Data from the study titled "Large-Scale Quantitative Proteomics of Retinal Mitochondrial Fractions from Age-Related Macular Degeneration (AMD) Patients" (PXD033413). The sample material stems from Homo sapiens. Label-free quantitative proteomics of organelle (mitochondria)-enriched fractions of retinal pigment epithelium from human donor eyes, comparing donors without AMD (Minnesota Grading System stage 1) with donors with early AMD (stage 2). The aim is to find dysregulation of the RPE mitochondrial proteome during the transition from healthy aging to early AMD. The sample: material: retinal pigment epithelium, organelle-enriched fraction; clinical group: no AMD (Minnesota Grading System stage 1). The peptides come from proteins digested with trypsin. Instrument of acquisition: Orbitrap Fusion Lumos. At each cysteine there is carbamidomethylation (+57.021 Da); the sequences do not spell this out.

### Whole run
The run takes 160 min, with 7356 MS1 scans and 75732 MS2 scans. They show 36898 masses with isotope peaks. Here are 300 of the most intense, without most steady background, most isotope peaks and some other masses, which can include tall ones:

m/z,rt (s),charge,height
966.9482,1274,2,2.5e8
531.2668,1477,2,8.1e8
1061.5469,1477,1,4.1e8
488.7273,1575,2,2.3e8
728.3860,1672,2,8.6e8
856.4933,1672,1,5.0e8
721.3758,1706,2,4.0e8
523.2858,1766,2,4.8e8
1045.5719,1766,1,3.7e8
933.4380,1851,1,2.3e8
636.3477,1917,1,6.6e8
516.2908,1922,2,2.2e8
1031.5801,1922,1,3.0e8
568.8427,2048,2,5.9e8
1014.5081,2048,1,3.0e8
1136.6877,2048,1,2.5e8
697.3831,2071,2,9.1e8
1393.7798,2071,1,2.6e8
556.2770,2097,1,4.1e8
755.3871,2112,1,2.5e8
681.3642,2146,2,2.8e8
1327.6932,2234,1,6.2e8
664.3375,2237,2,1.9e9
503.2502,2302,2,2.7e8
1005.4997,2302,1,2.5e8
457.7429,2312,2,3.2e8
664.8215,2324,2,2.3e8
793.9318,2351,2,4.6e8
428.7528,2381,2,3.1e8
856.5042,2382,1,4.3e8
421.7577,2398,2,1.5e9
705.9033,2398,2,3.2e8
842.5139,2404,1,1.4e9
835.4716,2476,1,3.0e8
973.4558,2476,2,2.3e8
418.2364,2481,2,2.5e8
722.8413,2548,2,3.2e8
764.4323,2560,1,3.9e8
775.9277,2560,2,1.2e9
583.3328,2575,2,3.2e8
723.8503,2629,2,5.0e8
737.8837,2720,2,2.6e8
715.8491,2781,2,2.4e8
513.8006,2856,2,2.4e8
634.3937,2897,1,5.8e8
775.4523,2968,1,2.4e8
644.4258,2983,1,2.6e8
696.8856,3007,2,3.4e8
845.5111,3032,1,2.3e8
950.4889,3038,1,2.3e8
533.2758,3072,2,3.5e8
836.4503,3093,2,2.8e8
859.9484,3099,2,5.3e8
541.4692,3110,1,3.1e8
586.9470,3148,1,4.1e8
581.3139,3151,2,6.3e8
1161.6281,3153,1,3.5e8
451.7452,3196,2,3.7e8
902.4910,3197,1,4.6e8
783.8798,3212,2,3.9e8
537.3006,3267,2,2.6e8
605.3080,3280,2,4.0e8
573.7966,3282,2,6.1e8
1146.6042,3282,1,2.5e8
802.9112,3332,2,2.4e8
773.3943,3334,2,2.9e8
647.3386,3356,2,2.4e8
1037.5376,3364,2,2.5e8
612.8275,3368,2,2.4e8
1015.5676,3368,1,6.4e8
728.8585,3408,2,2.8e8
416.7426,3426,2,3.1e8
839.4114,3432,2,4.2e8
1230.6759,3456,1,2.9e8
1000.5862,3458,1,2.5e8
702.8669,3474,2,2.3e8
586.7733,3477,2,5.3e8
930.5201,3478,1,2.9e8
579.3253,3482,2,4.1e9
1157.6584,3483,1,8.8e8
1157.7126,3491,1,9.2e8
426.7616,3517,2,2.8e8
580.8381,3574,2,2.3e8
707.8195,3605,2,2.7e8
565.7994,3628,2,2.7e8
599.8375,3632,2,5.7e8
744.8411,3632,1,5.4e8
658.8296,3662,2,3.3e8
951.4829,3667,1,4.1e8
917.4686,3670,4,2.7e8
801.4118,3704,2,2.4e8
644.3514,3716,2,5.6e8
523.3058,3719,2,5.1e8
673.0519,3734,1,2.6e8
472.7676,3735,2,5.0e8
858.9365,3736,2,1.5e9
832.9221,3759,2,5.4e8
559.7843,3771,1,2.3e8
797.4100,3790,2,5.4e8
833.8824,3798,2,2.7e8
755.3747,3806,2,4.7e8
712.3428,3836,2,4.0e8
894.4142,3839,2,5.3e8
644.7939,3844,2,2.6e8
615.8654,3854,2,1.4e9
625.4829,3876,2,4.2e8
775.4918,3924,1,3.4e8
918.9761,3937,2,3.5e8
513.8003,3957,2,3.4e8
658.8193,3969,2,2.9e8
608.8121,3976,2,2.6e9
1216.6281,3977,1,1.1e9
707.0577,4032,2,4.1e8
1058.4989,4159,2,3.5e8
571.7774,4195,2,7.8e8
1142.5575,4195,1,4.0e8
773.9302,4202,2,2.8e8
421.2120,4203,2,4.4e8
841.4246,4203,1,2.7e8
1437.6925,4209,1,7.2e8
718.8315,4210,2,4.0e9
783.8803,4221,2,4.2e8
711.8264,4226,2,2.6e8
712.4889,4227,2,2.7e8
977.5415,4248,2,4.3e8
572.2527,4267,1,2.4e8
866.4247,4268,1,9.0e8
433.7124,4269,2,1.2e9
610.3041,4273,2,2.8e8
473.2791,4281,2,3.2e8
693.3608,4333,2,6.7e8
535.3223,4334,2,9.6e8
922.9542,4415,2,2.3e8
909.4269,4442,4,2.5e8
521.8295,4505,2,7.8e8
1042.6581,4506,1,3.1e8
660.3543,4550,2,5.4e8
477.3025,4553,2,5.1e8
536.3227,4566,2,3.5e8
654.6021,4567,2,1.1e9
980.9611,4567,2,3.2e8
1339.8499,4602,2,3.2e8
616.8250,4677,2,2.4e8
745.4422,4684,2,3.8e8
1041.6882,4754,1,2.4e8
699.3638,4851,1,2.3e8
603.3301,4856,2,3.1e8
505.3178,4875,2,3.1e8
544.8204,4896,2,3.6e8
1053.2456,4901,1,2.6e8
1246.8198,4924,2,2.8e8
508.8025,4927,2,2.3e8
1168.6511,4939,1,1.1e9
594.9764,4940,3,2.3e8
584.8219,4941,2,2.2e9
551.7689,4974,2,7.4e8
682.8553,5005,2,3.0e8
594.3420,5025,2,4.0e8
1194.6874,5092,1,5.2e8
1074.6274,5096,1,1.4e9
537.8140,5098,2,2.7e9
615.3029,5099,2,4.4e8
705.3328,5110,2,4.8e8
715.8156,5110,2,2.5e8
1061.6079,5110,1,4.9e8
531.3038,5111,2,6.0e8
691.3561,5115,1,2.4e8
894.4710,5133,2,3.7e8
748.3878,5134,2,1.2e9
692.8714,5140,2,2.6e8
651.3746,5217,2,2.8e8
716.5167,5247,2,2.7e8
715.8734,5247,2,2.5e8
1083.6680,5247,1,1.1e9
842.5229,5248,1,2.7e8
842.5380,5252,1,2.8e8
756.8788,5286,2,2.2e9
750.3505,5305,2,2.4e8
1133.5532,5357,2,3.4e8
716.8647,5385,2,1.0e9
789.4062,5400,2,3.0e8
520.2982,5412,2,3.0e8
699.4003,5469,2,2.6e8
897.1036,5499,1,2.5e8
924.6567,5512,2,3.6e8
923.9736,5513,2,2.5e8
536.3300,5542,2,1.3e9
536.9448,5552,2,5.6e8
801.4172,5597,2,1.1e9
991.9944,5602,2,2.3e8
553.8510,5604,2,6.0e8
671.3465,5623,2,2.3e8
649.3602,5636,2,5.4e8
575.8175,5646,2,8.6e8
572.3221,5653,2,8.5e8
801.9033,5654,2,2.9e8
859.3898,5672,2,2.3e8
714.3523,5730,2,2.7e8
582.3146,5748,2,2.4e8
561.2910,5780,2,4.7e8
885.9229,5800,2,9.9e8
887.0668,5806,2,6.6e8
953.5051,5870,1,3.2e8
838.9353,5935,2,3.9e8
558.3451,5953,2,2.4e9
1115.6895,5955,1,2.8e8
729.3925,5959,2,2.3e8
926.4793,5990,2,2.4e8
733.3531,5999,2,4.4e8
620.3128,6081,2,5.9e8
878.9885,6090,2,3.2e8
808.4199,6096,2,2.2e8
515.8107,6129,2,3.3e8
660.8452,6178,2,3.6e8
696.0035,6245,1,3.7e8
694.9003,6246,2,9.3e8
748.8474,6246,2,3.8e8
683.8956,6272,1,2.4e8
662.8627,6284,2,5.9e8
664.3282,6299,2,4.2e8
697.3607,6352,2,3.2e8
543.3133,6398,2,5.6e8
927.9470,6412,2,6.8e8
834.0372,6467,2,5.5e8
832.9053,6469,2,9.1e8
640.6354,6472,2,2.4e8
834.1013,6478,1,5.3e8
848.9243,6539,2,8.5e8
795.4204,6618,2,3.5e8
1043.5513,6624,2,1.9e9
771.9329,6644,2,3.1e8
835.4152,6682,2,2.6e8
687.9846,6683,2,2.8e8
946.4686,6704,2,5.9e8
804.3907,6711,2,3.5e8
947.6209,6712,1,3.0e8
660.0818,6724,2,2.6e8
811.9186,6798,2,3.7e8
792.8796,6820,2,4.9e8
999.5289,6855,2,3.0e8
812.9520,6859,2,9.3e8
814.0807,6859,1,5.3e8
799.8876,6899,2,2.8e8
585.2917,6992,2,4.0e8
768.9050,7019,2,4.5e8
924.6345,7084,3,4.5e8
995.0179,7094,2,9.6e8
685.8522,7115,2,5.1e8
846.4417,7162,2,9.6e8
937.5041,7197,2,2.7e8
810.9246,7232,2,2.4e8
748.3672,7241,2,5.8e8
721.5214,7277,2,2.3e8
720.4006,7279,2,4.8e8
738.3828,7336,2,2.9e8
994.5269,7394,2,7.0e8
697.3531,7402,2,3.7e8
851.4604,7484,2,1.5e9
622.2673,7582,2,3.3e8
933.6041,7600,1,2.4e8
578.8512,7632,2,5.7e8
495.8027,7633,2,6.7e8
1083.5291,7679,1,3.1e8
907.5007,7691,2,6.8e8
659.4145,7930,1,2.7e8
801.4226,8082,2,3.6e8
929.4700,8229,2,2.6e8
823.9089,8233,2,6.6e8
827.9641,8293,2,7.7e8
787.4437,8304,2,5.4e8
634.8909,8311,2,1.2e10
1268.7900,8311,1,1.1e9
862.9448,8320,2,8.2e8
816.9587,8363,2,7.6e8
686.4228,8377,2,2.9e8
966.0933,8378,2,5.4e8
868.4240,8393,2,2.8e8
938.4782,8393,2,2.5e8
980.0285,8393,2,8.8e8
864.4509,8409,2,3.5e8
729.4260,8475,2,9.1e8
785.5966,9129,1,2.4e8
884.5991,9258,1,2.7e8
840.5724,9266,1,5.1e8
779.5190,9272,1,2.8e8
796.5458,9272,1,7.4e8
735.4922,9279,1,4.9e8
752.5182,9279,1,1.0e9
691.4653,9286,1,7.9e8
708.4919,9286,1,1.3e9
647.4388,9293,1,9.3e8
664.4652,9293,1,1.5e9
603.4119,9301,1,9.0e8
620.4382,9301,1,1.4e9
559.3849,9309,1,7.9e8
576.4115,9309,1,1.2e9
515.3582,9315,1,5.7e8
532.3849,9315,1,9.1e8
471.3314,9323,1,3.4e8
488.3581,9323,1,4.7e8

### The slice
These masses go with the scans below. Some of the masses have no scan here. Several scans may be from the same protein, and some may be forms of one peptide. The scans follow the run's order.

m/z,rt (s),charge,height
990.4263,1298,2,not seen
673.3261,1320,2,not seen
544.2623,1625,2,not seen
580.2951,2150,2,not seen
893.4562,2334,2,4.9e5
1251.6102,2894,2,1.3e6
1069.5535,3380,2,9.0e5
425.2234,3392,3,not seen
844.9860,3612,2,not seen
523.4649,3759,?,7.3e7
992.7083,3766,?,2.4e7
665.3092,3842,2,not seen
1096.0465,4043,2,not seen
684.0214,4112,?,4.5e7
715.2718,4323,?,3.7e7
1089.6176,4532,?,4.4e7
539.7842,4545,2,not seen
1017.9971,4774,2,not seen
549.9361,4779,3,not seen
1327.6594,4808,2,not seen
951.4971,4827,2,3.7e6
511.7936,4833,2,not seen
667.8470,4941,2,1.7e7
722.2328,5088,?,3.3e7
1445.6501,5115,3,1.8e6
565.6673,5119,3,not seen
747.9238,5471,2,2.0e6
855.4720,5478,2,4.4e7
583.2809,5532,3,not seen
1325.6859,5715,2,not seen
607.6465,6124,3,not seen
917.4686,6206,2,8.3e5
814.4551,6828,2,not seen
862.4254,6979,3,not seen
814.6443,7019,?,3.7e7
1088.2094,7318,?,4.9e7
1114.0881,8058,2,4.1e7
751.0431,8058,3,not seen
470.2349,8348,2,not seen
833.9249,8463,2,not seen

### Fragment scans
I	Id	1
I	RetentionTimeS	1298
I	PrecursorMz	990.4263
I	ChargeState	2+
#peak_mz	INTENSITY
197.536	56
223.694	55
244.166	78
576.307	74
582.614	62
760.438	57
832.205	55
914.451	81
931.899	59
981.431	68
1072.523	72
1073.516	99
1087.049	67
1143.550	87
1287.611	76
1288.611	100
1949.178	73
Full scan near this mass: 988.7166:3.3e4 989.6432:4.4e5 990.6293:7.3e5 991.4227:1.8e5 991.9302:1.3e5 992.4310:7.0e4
What each peak is:
576.307 → y6
914.451 → y9
1072.523 → y11
1143.550 → y12
1287.611 → y14
981.431 → p-H2O^2
1288.611 → y14 13C
Putative IDs:
1. SDASCTAGSAGTHSNGVSTGR (0.90)

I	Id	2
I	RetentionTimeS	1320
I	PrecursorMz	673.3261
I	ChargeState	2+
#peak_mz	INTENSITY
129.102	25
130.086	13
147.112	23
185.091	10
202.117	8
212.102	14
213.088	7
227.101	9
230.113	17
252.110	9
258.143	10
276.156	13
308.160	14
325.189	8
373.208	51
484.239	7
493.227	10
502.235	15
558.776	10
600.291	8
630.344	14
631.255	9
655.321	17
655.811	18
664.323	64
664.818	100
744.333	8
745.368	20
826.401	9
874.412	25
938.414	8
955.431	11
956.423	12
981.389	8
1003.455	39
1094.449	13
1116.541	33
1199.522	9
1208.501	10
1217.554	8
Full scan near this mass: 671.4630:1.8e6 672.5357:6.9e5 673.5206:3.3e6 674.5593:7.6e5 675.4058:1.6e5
What each peak is:
147.112 → y1
276.156 → y2
373.208 → y3
630.344 → y5
745.368 → y6
874.412 → y7
1003.455 → y8
502.235 → y8^2
1116.541 → y9
558.776 → y9^2
230.113 → b2
129.102 → y1-H2O
130.086 → y1-NH3
258.143 → y2-H2O
484.239 → y4-H2O
493.227 → y8-H2O^2
600.291 → y10-H2O^2
212.102 → b2-H2O
213.088 → b2-NH3
325.189 → b3-H2O
826.401 → b7-H2O
955.431 → b8-H2O
956.423 → b8-NH3
202.117 → a2
664.323 → p-H2O^2
664.818 → p-NH3^2
227.101 → int(EP)
Putative IDs:
1. QTIEEDKEPEK (0.99)

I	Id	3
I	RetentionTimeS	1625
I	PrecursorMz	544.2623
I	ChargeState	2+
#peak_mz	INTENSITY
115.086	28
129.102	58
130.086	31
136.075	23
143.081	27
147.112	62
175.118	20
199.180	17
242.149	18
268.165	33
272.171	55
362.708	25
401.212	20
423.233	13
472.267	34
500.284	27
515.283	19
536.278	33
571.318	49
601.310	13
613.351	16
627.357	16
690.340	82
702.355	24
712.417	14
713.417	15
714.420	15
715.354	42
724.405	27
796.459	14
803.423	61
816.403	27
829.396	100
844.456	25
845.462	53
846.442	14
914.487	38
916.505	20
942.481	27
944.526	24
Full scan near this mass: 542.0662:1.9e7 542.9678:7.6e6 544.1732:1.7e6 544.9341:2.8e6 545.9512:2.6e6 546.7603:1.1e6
What each peak is:
175.118 → y1
272.171 → y2
401.212 → y3
500.284 → y4
571.318 → y5
702.355 → y6
816.403 → y7
143.081 → b2
115.086 → a2
Putative IDs:
1. AAENMAVEPR (0.99)

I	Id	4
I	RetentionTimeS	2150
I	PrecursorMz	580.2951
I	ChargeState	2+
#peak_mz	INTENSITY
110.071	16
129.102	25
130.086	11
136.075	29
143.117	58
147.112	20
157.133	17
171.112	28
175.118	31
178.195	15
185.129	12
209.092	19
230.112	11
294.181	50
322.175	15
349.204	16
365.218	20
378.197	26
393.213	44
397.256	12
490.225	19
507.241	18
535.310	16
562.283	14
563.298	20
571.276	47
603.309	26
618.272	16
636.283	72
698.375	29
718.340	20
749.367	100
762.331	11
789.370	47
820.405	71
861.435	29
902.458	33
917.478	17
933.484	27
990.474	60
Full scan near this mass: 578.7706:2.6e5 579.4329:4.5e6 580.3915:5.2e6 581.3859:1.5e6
What each peak is:
147.112 → y1
378.197 → y4
507.241 → y5
636.283 → y6
749.367 → y7
820.405 → y8
933.484 → y9
129.102 → y1-H2O
130.086 → y1-NH3
618.272 → y6-H2O
209.092 → b2-H2O
322.175 → b3-H2O
393.213 → b4-H2O
Putative IDs:
1. EPLALEESGSK (0.99)
Looks chimeric with: QEIADIEEGR, charge 2, m/z 580.28; its peaks: y1 175.118, y4 490.225, y5 603.309, y6 718.340, y7 789.370, y8 902.458

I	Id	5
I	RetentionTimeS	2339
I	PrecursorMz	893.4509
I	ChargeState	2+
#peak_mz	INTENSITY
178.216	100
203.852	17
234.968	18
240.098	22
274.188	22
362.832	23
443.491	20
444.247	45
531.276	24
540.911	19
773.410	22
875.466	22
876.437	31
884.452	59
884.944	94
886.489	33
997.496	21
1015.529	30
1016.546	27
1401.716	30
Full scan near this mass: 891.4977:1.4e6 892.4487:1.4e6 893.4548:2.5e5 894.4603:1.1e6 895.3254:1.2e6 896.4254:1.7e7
What each peak is:
274.188 → y2
531.276 → y4
773.410 → y6
886.489 → y7
1015.529 → y8
1401.716 → y11
240.098 → b2-NH3
884.452 → p-H2O^2
884.944 → p-NH3^2
Putative IDs:
1. QQQEEKELLEQEVR (0.90)

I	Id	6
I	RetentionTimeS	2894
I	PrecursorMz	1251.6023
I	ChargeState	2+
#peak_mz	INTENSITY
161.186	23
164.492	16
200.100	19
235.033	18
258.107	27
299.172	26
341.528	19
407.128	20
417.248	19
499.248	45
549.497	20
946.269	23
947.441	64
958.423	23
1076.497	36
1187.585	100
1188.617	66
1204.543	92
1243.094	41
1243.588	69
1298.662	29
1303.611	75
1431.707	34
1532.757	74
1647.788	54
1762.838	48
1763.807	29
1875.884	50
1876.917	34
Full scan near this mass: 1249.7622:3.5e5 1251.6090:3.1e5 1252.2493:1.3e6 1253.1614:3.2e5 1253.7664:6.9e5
What each peak is:
417.248 → y3
947.441 → y8
1076.497 → y9
1204.543 → y10
1303.611 → y11
1431.707 → y12
1532.757 → y13
1647.788 → y14
1762.838 → y15
1875.884 → y16
299.172 → b3
499.248 → b5
1298.662 → b12
1243.094 → p-NH3^2
258.107 → int(QE)
1243.588 → p-NH3^2 13C
Putative IDs:
1. GLQEAQLDDTKVQEGSQEEELR (0.99)

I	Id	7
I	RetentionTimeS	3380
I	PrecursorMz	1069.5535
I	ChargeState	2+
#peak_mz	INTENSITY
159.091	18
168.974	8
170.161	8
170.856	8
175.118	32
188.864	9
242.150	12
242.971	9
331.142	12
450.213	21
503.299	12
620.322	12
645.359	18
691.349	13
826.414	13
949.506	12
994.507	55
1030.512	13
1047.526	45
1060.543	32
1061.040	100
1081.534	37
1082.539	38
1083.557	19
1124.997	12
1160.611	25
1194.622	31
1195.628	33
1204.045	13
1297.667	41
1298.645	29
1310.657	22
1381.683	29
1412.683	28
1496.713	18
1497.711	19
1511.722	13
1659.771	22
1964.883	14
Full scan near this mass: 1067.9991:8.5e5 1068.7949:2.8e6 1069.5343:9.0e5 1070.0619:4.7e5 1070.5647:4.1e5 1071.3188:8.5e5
What each peak is:
175.118 → y1
1047.526 → y9
1160.611 → y10
1297.667 → y11
1412.683 → y12
242.150 → b2
1060.543 → p-H2O^2
1061.040 → p-NH3^2
Putative IDs:
1. QLIQDKDHLSQQVGMLER (0.90)

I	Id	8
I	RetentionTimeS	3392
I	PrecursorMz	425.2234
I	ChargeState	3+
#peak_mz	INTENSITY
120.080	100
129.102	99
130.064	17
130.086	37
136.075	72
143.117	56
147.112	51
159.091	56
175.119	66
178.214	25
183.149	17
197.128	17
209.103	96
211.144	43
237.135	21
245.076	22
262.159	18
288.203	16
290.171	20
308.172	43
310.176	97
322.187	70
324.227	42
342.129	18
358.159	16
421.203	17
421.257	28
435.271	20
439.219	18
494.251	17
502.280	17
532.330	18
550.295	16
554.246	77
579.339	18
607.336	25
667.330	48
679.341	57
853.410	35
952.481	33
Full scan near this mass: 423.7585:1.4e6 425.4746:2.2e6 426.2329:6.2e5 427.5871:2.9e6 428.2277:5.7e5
What each peak is:
147.112 → y1
310.176 → y2
439.219 → y3
554.246 → y4
667.330 → y5
853.410 → y6
952.481 → y7
322.187 → b3
421.257 → b4
607.336 → b5
129.102 → y1-H2O
130.086 → y1-NH3
579.339 → a5
209.103 → int(AH)
237.135 → int(HV)
245.076 → int(DE)
308.172 → int(AHV)
358.159 → int(LDE)
494.251 → int(AHVW)
136.075 → imm(Y)
159.091 → imm(W)
Putative IDs:
1. LAHVWLDEYK (0.99)

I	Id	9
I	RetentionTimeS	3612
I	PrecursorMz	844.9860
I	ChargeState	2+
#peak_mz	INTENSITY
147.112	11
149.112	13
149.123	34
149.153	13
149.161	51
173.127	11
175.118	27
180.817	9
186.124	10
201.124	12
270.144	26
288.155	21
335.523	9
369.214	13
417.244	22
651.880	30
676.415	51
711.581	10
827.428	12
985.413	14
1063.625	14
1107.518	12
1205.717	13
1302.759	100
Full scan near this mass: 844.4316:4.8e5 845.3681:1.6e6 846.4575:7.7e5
What each peak is:
175.118 → y1
676.415 → y6
1063.625 → y10
1205.717 → y12
1302.759 → y13
651.880 → y13^2
201.124 → b2
288.155 → b3
270.144 → b3-H2O
369.214 → b4-H2O
173.127 → a2
Putative IDs:
1. SLSVPAASTAKPPPLPR (0.90)

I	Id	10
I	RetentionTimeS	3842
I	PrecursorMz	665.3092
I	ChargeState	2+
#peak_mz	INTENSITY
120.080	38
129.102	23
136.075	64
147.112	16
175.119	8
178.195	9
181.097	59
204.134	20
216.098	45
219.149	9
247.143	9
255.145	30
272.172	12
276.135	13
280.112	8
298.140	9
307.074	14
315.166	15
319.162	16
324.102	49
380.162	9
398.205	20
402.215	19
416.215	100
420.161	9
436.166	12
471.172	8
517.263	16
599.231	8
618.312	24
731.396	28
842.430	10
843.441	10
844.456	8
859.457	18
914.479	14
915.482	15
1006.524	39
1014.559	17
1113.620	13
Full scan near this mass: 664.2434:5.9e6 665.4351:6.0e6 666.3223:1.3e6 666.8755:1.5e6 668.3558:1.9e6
What each peak is:
147.112 → y1
204.134 → y2
319.162 → y3
416.215 → y4
517.263 → y5
618.312 → y6
731.396 → y7
859.457 → y8
1006.524 → y9
324.102 → b2
471.172 → b3
599.231 → b4
129.102 → y1-H2O
398.205 → y4-H2O
842.430 → y8-NH3
276.135 → int(FQ)
436.166 → int(CFQ)
120.080 → imm(F)
136.075 → imm(Y)
Putative IDs:
1. YCFQITTPN(+0.98)GK (0.99)

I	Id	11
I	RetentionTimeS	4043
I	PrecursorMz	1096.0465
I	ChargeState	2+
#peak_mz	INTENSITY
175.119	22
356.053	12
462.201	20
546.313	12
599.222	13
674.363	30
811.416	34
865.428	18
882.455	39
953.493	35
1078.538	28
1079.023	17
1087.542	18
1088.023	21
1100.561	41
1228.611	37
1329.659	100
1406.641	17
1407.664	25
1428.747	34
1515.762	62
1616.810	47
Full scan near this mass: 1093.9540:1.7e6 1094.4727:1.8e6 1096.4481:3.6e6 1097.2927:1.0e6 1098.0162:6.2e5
What each peak is:
175.119 → y1
674.363 → y5
811.416 → y6
882.455 → y7
953.493 → y8
1100.561 → y9
1228.611 → y10
1329.659 → y11
1428.747 → y12
1515.762 → y13
1616.810 → y14
462.201 → b4
865.428 → y7-NH3
1087.542 → p-NH3^2
Putative IDs:
1. ANFELTSVTQFAAHQENKR (0.99)

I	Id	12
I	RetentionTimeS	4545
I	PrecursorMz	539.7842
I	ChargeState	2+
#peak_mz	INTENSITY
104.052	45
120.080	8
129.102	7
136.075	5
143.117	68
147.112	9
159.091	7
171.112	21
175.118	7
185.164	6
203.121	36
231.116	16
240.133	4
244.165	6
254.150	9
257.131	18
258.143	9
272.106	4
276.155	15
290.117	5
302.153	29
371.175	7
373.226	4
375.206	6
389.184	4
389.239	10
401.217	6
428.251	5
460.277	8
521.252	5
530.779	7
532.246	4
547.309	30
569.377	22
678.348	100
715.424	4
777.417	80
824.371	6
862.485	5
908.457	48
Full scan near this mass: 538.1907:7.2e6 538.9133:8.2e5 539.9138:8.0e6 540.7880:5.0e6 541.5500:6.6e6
What each peak is:
147.112 → y1
276.155 → y2
389.239 → y3
460.277 → y4
547.309 → y5
678.348 → y6
777.417 → y7
908.457 → y8
171.112 → b2
302.153 → b3
401.217 → b4
129.102 → y1-H2O
258.143 → y2-H2O
143.117 → a2
373.226 → a4
530.779 → p-H2O^2
203.121 → int(MV-CO)
231.116 → int(MV)
272.106 → int(MSA-H2O)
290.117 → int(MSA)
389.184 → int(VMSA)
104.052 → imm(M)
Putative IDs:
1. GLMVMSAIEK (0.99)

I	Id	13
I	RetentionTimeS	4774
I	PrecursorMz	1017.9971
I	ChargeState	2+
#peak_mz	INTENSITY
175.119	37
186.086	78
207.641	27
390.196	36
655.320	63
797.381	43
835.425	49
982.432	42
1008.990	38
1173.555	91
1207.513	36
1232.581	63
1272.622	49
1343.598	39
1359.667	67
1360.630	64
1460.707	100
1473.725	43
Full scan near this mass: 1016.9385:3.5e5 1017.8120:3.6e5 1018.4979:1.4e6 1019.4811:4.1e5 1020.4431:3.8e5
Compared with scan 11, this peptide measures about 156.10 Da lighter. Shifted by that mass: that scan's y6 to 655.320 (y5 here), y8 to 797.381 (y7 here), y11 to 1173.555 (y10 here), y12 to 1272.622 (y11 here), y13 to 1359.667 (y12 here).
What each peak is:
390.196 → y3
655.320 → y5
797.381 → y7
1173.555 → y10
1272.622 → y11
1359.667 → y12
1460.707 → y13
186.086 → b2
1008.990 → p-H2O^2
Putative IDs:
1. ANFELTSVTQFAAHQENK (0.90)

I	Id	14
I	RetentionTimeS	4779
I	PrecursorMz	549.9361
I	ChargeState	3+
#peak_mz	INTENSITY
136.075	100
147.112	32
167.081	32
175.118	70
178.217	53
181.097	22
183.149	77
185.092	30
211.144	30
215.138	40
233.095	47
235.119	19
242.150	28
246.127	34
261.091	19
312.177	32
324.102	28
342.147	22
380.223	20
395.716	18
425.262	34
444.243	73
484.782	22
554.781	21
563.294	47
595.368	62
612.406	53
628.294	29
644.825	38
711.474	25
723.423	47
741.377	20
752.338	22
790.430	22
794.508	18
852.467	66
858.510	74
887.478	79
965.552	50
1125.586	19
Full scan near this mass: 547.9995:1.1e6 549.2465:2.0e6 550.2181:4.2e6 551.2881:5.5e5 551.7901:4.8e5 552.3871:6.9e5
What each peak is:
175.118 → y1
312.177 → y2
425.262 → y3
595.368 → y5
723.423 → y6
852.467 → y7
965.552 → y8
1125.586 → y9
563.294 → y9^2
644.825 → y10^2
261.091 → b2
554.781 → y9-NH3^2
342.147 → b3-H2O
233.095 → a2
324.102 → int(YC)
136.075 → imm(Y)
Putative IDs:
1. EMVYCLEQGLIHR (0.99)

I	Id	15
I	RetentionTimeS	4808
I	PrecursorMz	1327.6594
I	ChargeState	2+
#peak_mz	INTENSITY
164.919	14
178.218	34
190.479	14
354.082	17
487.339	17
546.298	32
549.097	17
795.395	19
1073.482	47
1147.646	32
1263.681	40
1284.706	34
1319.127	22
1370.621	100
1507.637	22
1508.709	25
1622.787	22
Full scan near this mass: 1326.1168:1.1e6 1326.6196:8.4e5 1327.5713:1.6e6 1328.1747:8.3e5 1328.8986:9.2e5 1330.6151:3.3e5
What each peak is:
546.298 → y5
1073.482 → y10
1370.621 → y13
1147.646 → b11
1284.706 → b12
Putative IDs:
1. AAVLQELATHLHPAEPEEGDSNVAR (0.60)

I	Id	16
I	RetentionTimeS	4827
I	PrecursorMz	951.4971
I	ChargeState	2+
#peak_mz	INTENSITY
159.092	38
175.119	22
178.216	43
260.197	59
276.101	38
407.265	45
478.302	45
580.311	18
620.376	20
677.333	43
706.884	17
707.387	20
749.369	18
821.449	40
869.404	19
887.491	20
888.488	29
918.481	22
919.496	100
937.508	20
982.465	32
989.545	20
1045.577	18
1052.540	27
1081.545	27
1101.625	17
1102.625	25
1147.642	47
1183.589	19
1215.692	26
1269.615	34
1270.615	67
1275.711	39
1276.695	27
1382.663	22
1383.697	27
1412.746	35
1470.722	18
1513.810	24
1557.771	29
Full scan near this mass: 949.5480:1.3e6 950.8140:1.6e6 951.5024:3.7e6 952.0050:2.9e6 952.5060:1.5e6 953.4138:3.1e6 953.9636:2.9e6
What each peak is:
260.197 → y2
407.265 → y3
478.302 → y4
620.376 → y6
821.449 → y8
1147.642 → y11
1275.711 → y12
706.884 → y13^2
1513.810 → y14
276.101 → b3
1081.545 → b10
677.333 → b13^2
918.481 → b9-CH4SO
919.496 → p-CH4SO^2
707.387 → y13^2 13C
Putative IDs:
1. GAM(+15.99)ITHQNIVSNAAAFLK (0.99)

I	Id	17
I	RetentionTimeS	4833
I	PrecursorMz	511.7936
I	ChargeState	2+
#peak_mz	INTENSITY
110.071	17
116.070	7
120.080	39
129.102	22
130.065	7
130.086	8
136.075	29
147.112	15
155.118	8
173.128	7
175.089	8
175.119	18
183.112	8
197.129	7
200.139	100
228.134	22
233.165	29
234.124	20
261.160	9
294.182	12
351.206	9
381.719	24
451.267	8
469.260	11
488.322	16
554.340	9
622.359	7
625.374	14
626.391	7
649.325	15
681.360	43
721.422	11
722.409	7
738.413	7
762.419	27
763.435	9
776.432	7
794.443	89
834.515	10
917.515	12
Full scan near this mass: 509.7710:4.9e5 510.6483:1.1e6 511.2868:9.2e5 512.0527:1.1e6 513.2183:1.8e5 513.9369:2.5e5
What each peak is:
147.112 → y1
294.182 → y2
554.340 → y4
625.374 → y5
762.419 → y6
381.719 → y6^2
261.160 → b2
469.260 → b4
129.102 → y1-H2O
130.086 → y1-NH3
233.165 → a2
110.071 → imm(H)
120.080 → imm(F)
Putative IDs:
1. LFHALFFK (0.99)

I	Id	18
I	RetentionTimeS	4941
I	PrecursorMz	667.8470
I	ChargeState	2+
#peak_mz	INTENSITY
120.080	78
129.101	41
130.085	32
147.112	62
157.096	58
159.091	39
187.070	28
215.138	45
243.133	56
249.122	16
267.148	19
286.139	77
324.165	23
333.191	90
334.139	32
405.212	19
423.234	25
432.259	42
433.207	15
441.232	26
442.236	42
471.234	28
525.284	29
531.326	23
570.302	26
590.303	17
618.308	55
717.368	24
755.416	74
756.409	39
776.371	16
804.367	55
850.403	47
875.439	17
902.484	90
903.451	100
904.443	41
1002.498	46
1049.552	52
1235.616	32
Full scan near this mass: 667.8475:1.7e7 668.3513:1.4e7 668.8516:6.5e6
What each peak is:
147.112 → y1
333.191 → y2
432.259 → y3
531.326 → y4
755.416 → y6
902.484 → y7
1049.552 → y8
525.284 → y8^2
1235.616 → y10
618.308 → y10^2
157.096 → b2
286.139 → b3
433.207 → b4
804.367 → b7
1002.498 → b9
130.085 → y1-NH3
129.101 → a2
405.212 → a4
776.371 → a7
187.070 → int(GE)
324.165 → int(SHV)
334.139 → int(GEF)
423.234 → int(SHVV)
471.234 → int(FSHV)
120.080 → imm(F)
159.091 → imm(W)
Putative IDs:
1. VGEFFSHVVWK (0.99)

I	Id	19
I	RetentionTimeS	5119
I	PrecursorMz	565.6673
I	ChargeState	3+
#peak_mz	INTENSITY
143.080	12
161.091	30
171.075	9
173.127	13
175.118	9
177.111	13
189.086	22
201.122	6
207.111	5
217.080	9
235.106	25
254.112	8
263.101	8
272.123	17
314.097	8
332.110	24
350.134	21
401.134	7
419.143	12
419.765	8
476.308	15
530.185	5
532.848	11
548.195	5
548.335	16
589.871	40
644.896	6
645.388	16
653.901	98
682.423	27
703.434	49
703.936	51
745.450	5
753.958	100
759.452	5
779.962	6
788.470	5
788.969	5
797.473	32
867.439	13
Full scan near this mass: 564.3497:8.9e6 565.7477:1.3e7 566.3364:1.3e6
What each peak is:
175.118 → y1
682.423 → y6
419.765 → y7^2
476.308 → y8^2
532.848 → y9^2
589.871 → y10^2
653.901 → y11^2
703.434 → y12^2
753.958 → y13^2
797.473 → y14^2
189.086 → b2
644.896 → y11-H2O^2
645.388 → y11-NH3^2
745.450 → y13-NH3^2
788.470 → y14-H2O^2
171.075 → b2-H2O
272.123 → b3-H2O
161.091 → a2
173.127 → int(TV-CO)
201.122 → int(TV)
703.936 → y12^2 13C
788.969 → y14-H2O^2 13C
Putative IDs:
1. TSTVQNLLRPPIISR (0.99)

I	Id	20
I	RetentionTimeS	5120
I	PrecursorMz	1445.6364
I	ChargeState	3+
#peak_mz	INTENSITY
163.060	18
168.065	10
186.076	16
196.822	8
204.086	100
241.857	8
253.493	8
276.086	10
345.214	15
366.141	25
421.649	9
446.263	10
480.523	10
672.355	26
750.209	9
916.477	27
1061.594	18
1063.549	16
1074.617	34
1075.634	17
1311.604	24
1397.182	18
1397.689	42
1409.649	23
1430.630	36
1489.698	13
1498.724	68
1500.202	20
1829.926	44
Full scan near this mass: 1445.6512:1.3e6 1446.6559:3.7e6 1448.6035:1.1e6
What each peak is:
345.214 → y3
446.263 → y4
672.355 → y6
916.477 → y8
1063.549 → y9
168.065 → HexNAc-2H2O oxonium
186.076 → HexNAc-H2O oxonium
204.086 → HexNAc oxonium
366.141 → HexHexNAc oxonium
1397.182 → Y0^2
1498.724 → Y1^2
1397.689 → Y0^2 13C
Putative IDs:
1. VFKPPSSTEALN(+1540.53)DSQEFPFPETPTK with an M+1 precursor (0.90)

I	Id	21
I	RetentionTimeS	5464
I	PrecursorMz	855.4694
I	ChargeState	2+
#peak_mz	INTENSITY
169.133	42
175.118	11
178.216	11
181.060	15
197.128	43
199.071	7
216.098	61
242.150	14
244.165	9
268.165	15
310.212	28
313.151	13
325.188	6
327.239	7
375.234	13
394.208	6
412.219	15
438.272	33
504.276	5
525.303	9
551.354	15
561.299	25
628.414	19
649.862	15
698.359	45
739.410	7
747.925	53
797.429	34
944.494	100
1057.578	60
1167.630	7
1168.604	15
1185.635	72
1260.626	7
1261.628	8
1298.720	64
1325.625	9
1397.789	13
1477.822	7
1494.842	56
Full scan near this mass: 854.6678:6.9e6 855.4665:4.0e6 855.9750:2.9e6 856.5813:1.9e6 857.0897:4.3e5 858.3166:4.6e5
What each peak is:
175.118 → y1
375.234 → y3
504.276 → y4
561.299 → y5
698.359 → y6
797.429 → y7
944.494 → y8
1057.578 → y9
1185.635 → y10
1298.720 → y11
649.862 → y11^2
1397.789 → y12
1494.842 → y13
747.925 → y13^2
216.098 → b2
313.151 → b3
412.219 → b4
525.303 → b5
1167.630 → y10-H2O
1168.604 → y10-NH3
1477.822 → y13-NH3
739.410 → y13-NH3^2
199.071 → b2-NH3
394.208 → b4-H2O
169.133 → int(PV-CO)
197.128 → int(PV)
242.150 → int(LQ)
310.212 → int(PVL)
325.188 → int(QPV)
438.272 → int(QPVL)
551.354 → int(PVLQI)
Putative IDs:
1. SQPVLQIFVHGESLR (0.99)

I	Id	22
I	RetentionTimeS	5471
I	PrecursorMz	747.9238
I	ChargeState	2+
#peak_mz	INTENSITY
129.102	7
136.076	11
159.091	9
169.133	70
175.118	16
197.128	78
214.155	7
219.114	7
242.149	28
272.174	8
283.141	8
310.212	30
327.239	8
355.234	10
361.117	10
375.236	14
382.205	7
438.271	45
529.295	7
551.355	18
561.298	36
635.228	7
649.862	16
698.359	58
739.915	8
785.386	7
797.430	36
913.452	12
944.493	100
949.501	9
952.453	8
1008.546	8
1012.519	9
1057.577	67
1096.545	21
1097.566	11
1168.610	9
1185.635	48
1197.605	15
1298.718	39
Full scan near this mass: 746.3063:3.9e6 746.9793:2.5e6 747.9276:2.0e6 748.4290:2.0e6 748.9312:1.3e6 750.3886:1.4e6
Relative to scan 21, this peptide measures about 215.09 Da lighter. The peaks in common include that scan's y5, y6, y7, y8, y9, y10, y11 and y11^2. Moved by the same mass: that scan's b4 to 197.128 (b2 here), b5 to 310.212 (b3 here).
What each peak is:
175.118 → y1
375.236 → y3
561.298 → y5
698.359 → y6
797.430 → y7
944.493 → y8
1057.577 → y9
529.295 → y9^2
1185.635 → y10
1298.718 → y11
649.862 → y11^2
197.128 → b2
310.212 → b3
438.271 → b4
551.355 → b5
1168.610 → y10-NH3
169.133 → a2
214.155 → int(LQ-CO)
242.149 → int(LQ)
355.234 → int(LQI)
Putative IDs:
1. PVLQIFVHGESLR (0.99)

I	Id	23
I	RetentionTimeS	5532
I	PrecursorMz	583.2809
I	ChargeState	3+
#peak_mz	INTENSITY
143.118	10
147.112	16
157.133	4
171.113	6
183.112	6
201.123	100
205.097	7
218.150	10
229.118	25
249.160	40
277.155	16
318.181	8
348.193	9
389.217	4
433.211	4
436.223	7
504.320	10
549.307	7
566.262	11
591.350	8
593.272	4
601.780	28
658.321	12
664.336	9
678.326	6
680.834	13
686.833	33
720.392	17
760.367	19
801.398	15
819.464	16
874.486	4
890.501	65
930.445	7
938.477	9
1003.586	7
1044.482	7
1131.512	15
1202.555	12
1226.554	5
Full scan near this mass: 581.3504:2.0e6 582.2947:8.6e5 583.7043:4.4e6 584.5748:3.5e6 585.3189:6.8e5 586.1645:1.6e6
What each peak is:
147.112 → y1
218.150 → y2
436.223 → y4
549.307 → y5
664.336 → y6
801.398 → y7
930.445 → y8
1044.482 → y9
1131.512 → y10
566.262 → y10^2
1202.555 → y11
601.780 → y11^2
658.321 → y12^2
686.833 → y13^2
760.367 → y14^2
229.118 → b2
433.211 → b4
593.272 → y11-NH3^2
678.326 → y13-NH3^2
201.123 → a2
348.193 → a3
143.118 → int(GL-CO)
171.113 → int(GL)
205.097 → int(FG)
318.181 → int(LFG)
389.217 → int(FGLA)
Putative IDs:
1. DLFGLASNEHDLSMAK (0.99)
Looks chimeric with: YLAVESPFLK, charge 2, m/z 583.83; its peaks: b2 277.155, y4 504.320, y5 591.350, y6 720.392, y7 819.464, y8 890.501, y9 1003.586

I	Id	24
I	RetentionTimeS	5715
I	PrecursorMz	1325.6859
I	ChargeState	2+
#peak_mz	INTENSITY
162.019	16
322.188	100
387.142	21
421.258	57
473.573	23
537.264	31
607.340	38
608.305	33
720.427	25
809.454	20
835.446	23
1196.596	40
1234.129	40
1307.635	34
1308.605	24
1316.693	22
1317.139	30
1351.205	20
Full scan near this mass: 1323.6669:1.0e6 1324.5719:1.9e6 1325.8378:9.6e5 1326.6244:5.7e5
Compared with scan 8, the neutral mass is about 1376.71 Da heavier. Shared peaks include scan 8's b3, b4 and b5.
What each peak is:
322.188 → b3
421.258 → b4
607.340 → b5
720.427 → b6
835.446 → b7
1316.693 → p-H2O^2
Putative IDs:
1. LAHVWLDEYKEQYFSLRPDLK (0.90)

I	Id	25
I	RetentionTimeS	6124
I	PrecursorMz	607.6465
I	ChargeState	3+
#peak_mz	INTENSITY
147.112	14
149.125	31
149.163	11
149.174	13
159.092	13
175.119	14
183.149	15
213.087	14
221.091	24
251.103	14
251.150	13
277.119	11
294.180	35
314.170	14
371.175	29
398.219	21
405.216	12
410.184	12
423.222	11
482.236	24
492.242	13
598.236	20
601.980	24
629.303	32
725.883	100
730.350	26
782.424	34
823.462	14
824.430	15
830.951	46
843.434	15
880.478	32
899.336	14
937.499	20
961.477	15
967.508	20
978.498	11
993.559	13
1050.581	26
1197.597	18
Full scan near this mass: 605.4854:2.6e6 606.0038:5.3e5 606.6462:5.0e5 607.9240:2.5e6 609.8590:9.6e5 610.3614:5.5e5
What each peak is:
175.119 → y1
482.236 → y4
629.303 → y5
730.350 → y6
843.434 → y7
1197.597 → y10
725.883 → y12^2
782.424 → y13^2
830.951 → y14^2
371.175 → b3
978.498 → b8
961.477 → b8-NH3
221.091 → int(YG)
251.103 → int(SY)
159.092 → imm(W)
Putative IDs:
1. CPLPRPWALTFSYGR (0.99)

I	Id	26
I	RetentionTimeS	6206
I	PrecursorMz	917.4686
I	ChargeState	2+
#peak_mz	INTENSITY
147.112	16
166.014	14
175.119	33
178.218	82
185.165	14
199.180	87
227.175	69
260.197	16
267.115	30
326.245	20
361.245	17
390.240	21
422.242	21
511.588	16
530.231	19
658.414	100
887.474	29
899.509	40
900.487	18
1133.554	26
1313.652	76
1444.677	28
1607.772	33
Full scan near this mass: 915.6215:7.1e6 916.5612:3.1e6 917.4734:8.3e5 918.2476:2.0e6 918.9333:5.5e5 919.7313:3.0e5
What each peak is:
147.112 → y1
260.197 → y2
361.245 → y3
658.414 → y6
887.474 → y8
1313.652 → y12
1444.677 → y13
1607.772 → y14
227.175 → b2
390.240 → b3
199.180 → a2
Putative IDs:
1. ILYMTD(-18.01)EVNDPSLTIK (0.40)
2. ILYMT(-18.01)DEVNDPSLTIK (0.35)
3. ILYMTDE(-18.01)VNDPSLTIK (0.15)

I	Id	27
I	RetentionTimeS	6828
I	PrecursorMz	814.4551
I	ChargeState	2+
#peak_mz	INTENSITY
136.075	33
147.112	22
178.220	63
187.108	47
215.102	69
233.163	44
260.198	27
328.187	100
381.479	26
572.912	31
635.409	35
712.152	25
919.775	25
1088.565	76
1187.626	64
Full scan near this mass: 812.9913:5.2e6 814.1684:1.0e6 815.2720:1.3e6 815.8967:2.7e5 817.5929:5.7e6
What each peak is:
147.112 → y1
260.198 → y2
1088.565 → y9
1187.626 → y10
215.102 → b2
328.187 → b3
187.108 → a2
Putative IDs:
1. DVLLVTFNHLDTIK (0.90)

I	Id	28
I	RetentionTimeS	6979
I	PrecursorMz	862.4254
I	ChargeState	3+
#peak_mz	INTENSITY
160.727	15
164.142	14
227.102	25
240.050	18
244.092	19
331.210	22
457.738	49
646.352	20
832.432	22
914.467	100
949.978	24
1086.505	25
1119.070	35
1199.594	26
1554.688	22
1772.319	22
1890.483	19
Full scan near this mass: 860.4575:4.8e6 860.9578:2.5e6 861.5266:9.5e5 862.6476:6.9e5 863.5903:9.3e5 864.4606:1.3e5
What each peak is:
331.210 → y3
914.467 → y9
457.738 → y9^2
1086.505 → y11
1199.594 → y12
1119.070 → y21^2
244.092 → b3-H2O
227.102 → int(PE)
Putative IDs:
1. SSSSPELQTLQDILGDPGDKADVGR (0.60)

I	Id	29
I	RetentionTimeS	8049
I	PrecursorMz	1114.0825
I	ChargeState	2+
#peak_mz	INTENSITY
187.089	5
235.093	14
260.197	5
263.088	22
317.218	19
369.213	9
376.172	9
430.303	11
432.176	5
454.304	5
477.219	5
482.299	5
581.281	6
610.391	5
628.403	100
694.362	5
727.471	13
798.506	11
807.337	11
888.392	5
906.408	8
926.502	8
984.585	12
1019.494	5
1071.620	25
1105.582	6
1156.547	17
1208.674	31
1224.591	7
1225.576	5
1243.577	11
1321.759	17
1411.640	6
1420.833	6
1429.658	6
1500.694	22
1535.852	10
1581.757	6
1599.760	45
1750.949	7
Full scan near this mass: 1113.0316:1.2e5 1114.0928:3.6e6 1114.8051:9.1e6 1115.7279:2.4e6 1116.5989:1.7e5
What each peak is:
260.197 → y2
317.218 → y3
430.303 → y4
628.403 → y6
727.471 → y7
798.506 → y8
984.585 → y9
1071.620 → y10
1208.674 → y11
1321.759 → y12
1420.833 → y13
1535.852 → y14
1750.949 → y16
926.502 → y17^2
263.088 → b2
376.172 → b3
477.219 → b4
807.337 → b7
906.408 → b8
1019.494 → b9
1156.547 → b10
1243.577 → b11
1429.658 → b12
1500.694 → b13
1599.760 → b14
610.391 → y6-H2O
888.392 → b8-H2O
1225.576 → b11-H2O
1411.640 → b12-H2O
1581.757 → b14-H2O
235.093 → a2
369.213 → int(AVPT)
482.299 → int(PTLGL)
Putative IDs:
1. MMITSQDVLHSWAVPTLGLK (0.99)

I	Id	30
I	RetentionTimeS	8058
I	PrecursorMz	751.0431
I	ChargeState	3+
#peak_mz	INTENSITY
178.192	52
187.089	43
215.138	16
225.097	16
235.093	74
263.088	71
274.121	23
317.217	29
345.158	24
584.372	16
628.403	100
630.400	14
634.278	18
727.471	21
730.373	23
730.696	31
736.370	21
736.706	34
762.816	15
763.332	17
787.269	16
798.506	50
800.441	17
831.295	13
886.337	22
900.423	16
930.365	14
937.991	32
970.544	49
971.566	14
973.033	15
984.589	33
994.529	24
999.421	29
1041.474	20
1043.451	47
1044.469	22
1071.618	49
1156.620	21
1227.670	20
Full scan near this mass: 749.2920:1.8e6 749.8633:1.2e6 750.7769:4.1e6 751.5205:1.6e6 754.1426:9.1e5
Compared with scan 29, the neutral mass is about 23.96 Da heavier. The peaks in common include scan 29's b2, y3, y6, y7, y8, y9 and y10. Moved by the same mass: that scan's b7 to 831.295, b8 to 930.365, b9 to 1043.451.
What each peak is:
317.217 → y3
628.403 → y6
727.471 → y7
798.506 → y8
984.589 → y9
1071.618 → y10
263.088 → b2
831.295 → b7
930.365 → b8
1043.451 → b9
634.278 → b11^2
235.093 → a2
215.138 → int(IT)
225.097 → int(HS)
274.121 → int(SW)
345.158 → int(SWA)
Putative IDs:
1. MMITSQDVLHSWAVPTLGLK and an aluminium ion in place of three protons (+23.958 Da), position not fixed by the fragments (0.90)

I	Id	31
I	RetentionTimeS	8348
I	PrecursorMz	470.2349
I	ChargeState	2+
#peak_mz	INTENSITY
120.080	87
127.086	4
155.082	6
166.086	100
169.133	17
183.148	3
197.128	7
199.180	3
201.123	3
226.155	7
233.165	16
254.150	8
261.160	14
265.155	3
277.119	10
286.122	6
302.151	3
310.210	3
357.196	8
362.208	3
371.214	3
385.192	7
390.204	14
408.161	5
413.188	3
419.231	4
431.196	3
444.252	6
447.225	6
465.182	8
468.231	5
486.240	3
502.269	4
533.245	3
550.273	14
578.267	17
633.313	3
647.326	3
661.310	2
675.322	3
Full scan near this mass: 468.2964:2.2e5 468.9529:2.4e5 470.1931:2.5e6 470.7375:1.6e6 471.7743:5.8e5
What each peak is:
166.086 → y1
265.155 → y2
362.208 → y3
419.231 → y4
550.273 → y5
261.160 → b2
390.204 → b3
578.267 → b5
675.322 → b6
661.310 → y6-H2O
233.165 → a2
647.326 → a6
127.086 → int(GP-CO)
155.082 → int(GP)
169.133 → int(PV-CO)
197.128 → int(PV)
254.150 → int(GPV)
277.119 → int(FE)
286.122 → int(MGP)
385.192 → int(MGPV)
408.161 → int(FEM)
465.182 → int(FEMG)
120.080 → imm(F)
Putative IDs:
1. IFEMGPVF (0.99)

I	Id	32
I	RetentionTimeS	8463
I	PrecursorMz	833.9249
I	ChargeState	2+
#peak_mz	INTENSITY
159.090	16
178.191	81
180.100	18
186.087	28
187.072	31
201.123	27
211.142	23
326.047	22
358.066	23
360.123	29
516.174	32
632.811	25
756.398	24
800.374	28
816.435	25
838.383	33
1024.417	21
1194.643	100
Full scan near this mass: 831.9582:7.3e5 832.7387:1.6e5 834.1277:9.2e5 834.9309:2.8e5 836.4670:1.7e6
What each peak is:
756.398 → y6
1194.643 → y10
360.123 → b3
Putative IDs:
1. (+42.01)-MGELPLDINIQEPR (0.60)

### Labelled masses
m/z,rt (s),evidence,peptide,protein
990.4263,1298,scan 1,SDASCTAGSAGTHSNGVSTGR,P2RX4
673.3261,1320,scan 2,QTIEEDKEPEK,PALS1
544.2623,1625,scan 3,AAENMAVEPR,SHANK2
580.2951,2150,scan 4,EPLALEESGSK,ABR
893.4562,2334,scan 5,QQQEEKELLEQEVR,FYCO1
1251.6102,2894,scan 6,GLQEAQLDDTKVQEGSQEEELR,FYCO1
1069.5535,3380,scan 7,QLIQDKDHLSQQVGMLER,FYCO1
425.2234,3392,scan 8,LAHVWLDEYK,GALNT11
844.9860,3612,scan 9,SLSVPAASTAKPPPLPR,TSC2
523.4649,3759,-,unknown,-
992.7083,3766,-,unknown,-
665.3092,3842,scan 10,YCFQITTPN(+0.98)GK,APPL2
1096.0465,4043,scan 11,ANFELTSVTQFAAHQENKR,APPL2
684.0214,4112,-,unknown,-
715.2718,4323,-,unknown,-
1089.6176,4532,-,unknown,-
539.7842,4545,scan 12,GLMVMSAIEK,NUBPL
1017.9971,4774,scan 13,ANFELTSVTQFAAHQENK,APPL2
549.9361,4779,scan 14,EMVYCLEQGLIHR,TSC2
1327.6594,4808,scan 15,AAVLQELATHLHPAEPEEGDSNVAR (uncertain),"LRATD2, if the peptide is right"
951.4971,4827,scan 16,GAM(+15.99)ITHQNIVSNAAAFLK,ACSL5
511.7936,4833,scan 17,LFHALFFK,TMEM259
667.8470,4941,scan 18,VGEFFSHVVWK,SACM1L
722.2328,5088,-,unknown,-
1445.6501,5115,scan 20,VFKPPSSTEALN(+1540.53)DSQEFPFPETPTK with an M+1 precursor,TMEM259
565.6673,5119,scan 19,TSTVQNLLRPPIISR,RS1
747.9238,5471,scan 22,PVLQIFVHGESLR,ACSL5
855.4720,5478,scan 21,SQPVLQIFVHGESLR,ACSL5
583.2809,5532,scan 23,DLFGLASNEHDLSMAK,APPL2
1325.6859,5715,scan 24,LAHVWLDEYKEQYFSLRPDLK,GALNT11
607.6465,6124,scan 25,CPLPRPWALTFSYGR,ALDOC
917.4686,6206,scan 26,ILYMTD(-18.01)EVNDPSLTIK (site uncertain),MT-CO2
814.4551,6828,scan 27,DVLLVTFNHLDTIK,OSCP1
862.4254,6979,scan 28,SSSSPELQTLQDILGDPGDKADVGR (uncertain),"TSC2, if the peptide is right"
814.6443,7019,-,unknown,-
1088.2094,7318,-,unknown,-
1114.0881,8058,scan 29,MMITSQDVLHSWAVPTLGLK,MT-CO2
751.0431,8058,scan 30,"MMITSQDVLHSWAVPTLGLK and an aluminium ion in place of three protons (+23.958 Da), position not fixed by the fragments",MT-CO2
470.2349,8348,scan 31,IFEMGPVF,MT-CO2
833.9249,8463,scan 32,(+42.01)-MGELPLDINIQEPR (uncertain),"SFXN3, if the peptide is right"

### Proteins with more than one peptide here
- Scans 5, 6 and 7: 3 peptides of FYVE and coiled-coil domain-containing protein 1 (FYCO1, Q9BQS8). These scans cover residues 496-509, 538-555 and 594-615 of its 1478 residues.
- Scans 8 and 24: 2 peptides of Polypeptide N-acetylgalactosaminyltransferase 11 (GALNT11, Q8NCW6). These scans cover residues 402-422 of its 608 residues.
- Scans 9 and 14: 2 peptides of Tuberin (TSC2, P49815). These scans cover residues 787-799 and 1252-1268 of its 1807 residues. Scan 28 may belong here too.
- Scans 10, 11, 13 and 23: 4 peptides of DCC-interacting protein 13-beta (APPL2, Q8NEU8). These scans cover residues 131-146, 340-350 and 556-574 of its 664 residues.
- Scans 16, 21 and 22: 3 peptides of Long-chain-fatty-acid--CoA ligase 5 (ACSL5, Q9ULC5). These scans cover residues 270-287 and 565-579 of its 683 residues.
- Scans 17 and 20: 2 peptides of Membralin (TMEM259, Q4ZIN3). These scans cover residues 44-51 and 178-202 of its 620 residues.
- Scans 26, 29, 30 and 31: 3 peptides of Cytochrome c oxidase subunit 2 (MT-CO2, P00403). These scans cover residues 83-98, 152-171 and 218-225 of its 227 residues.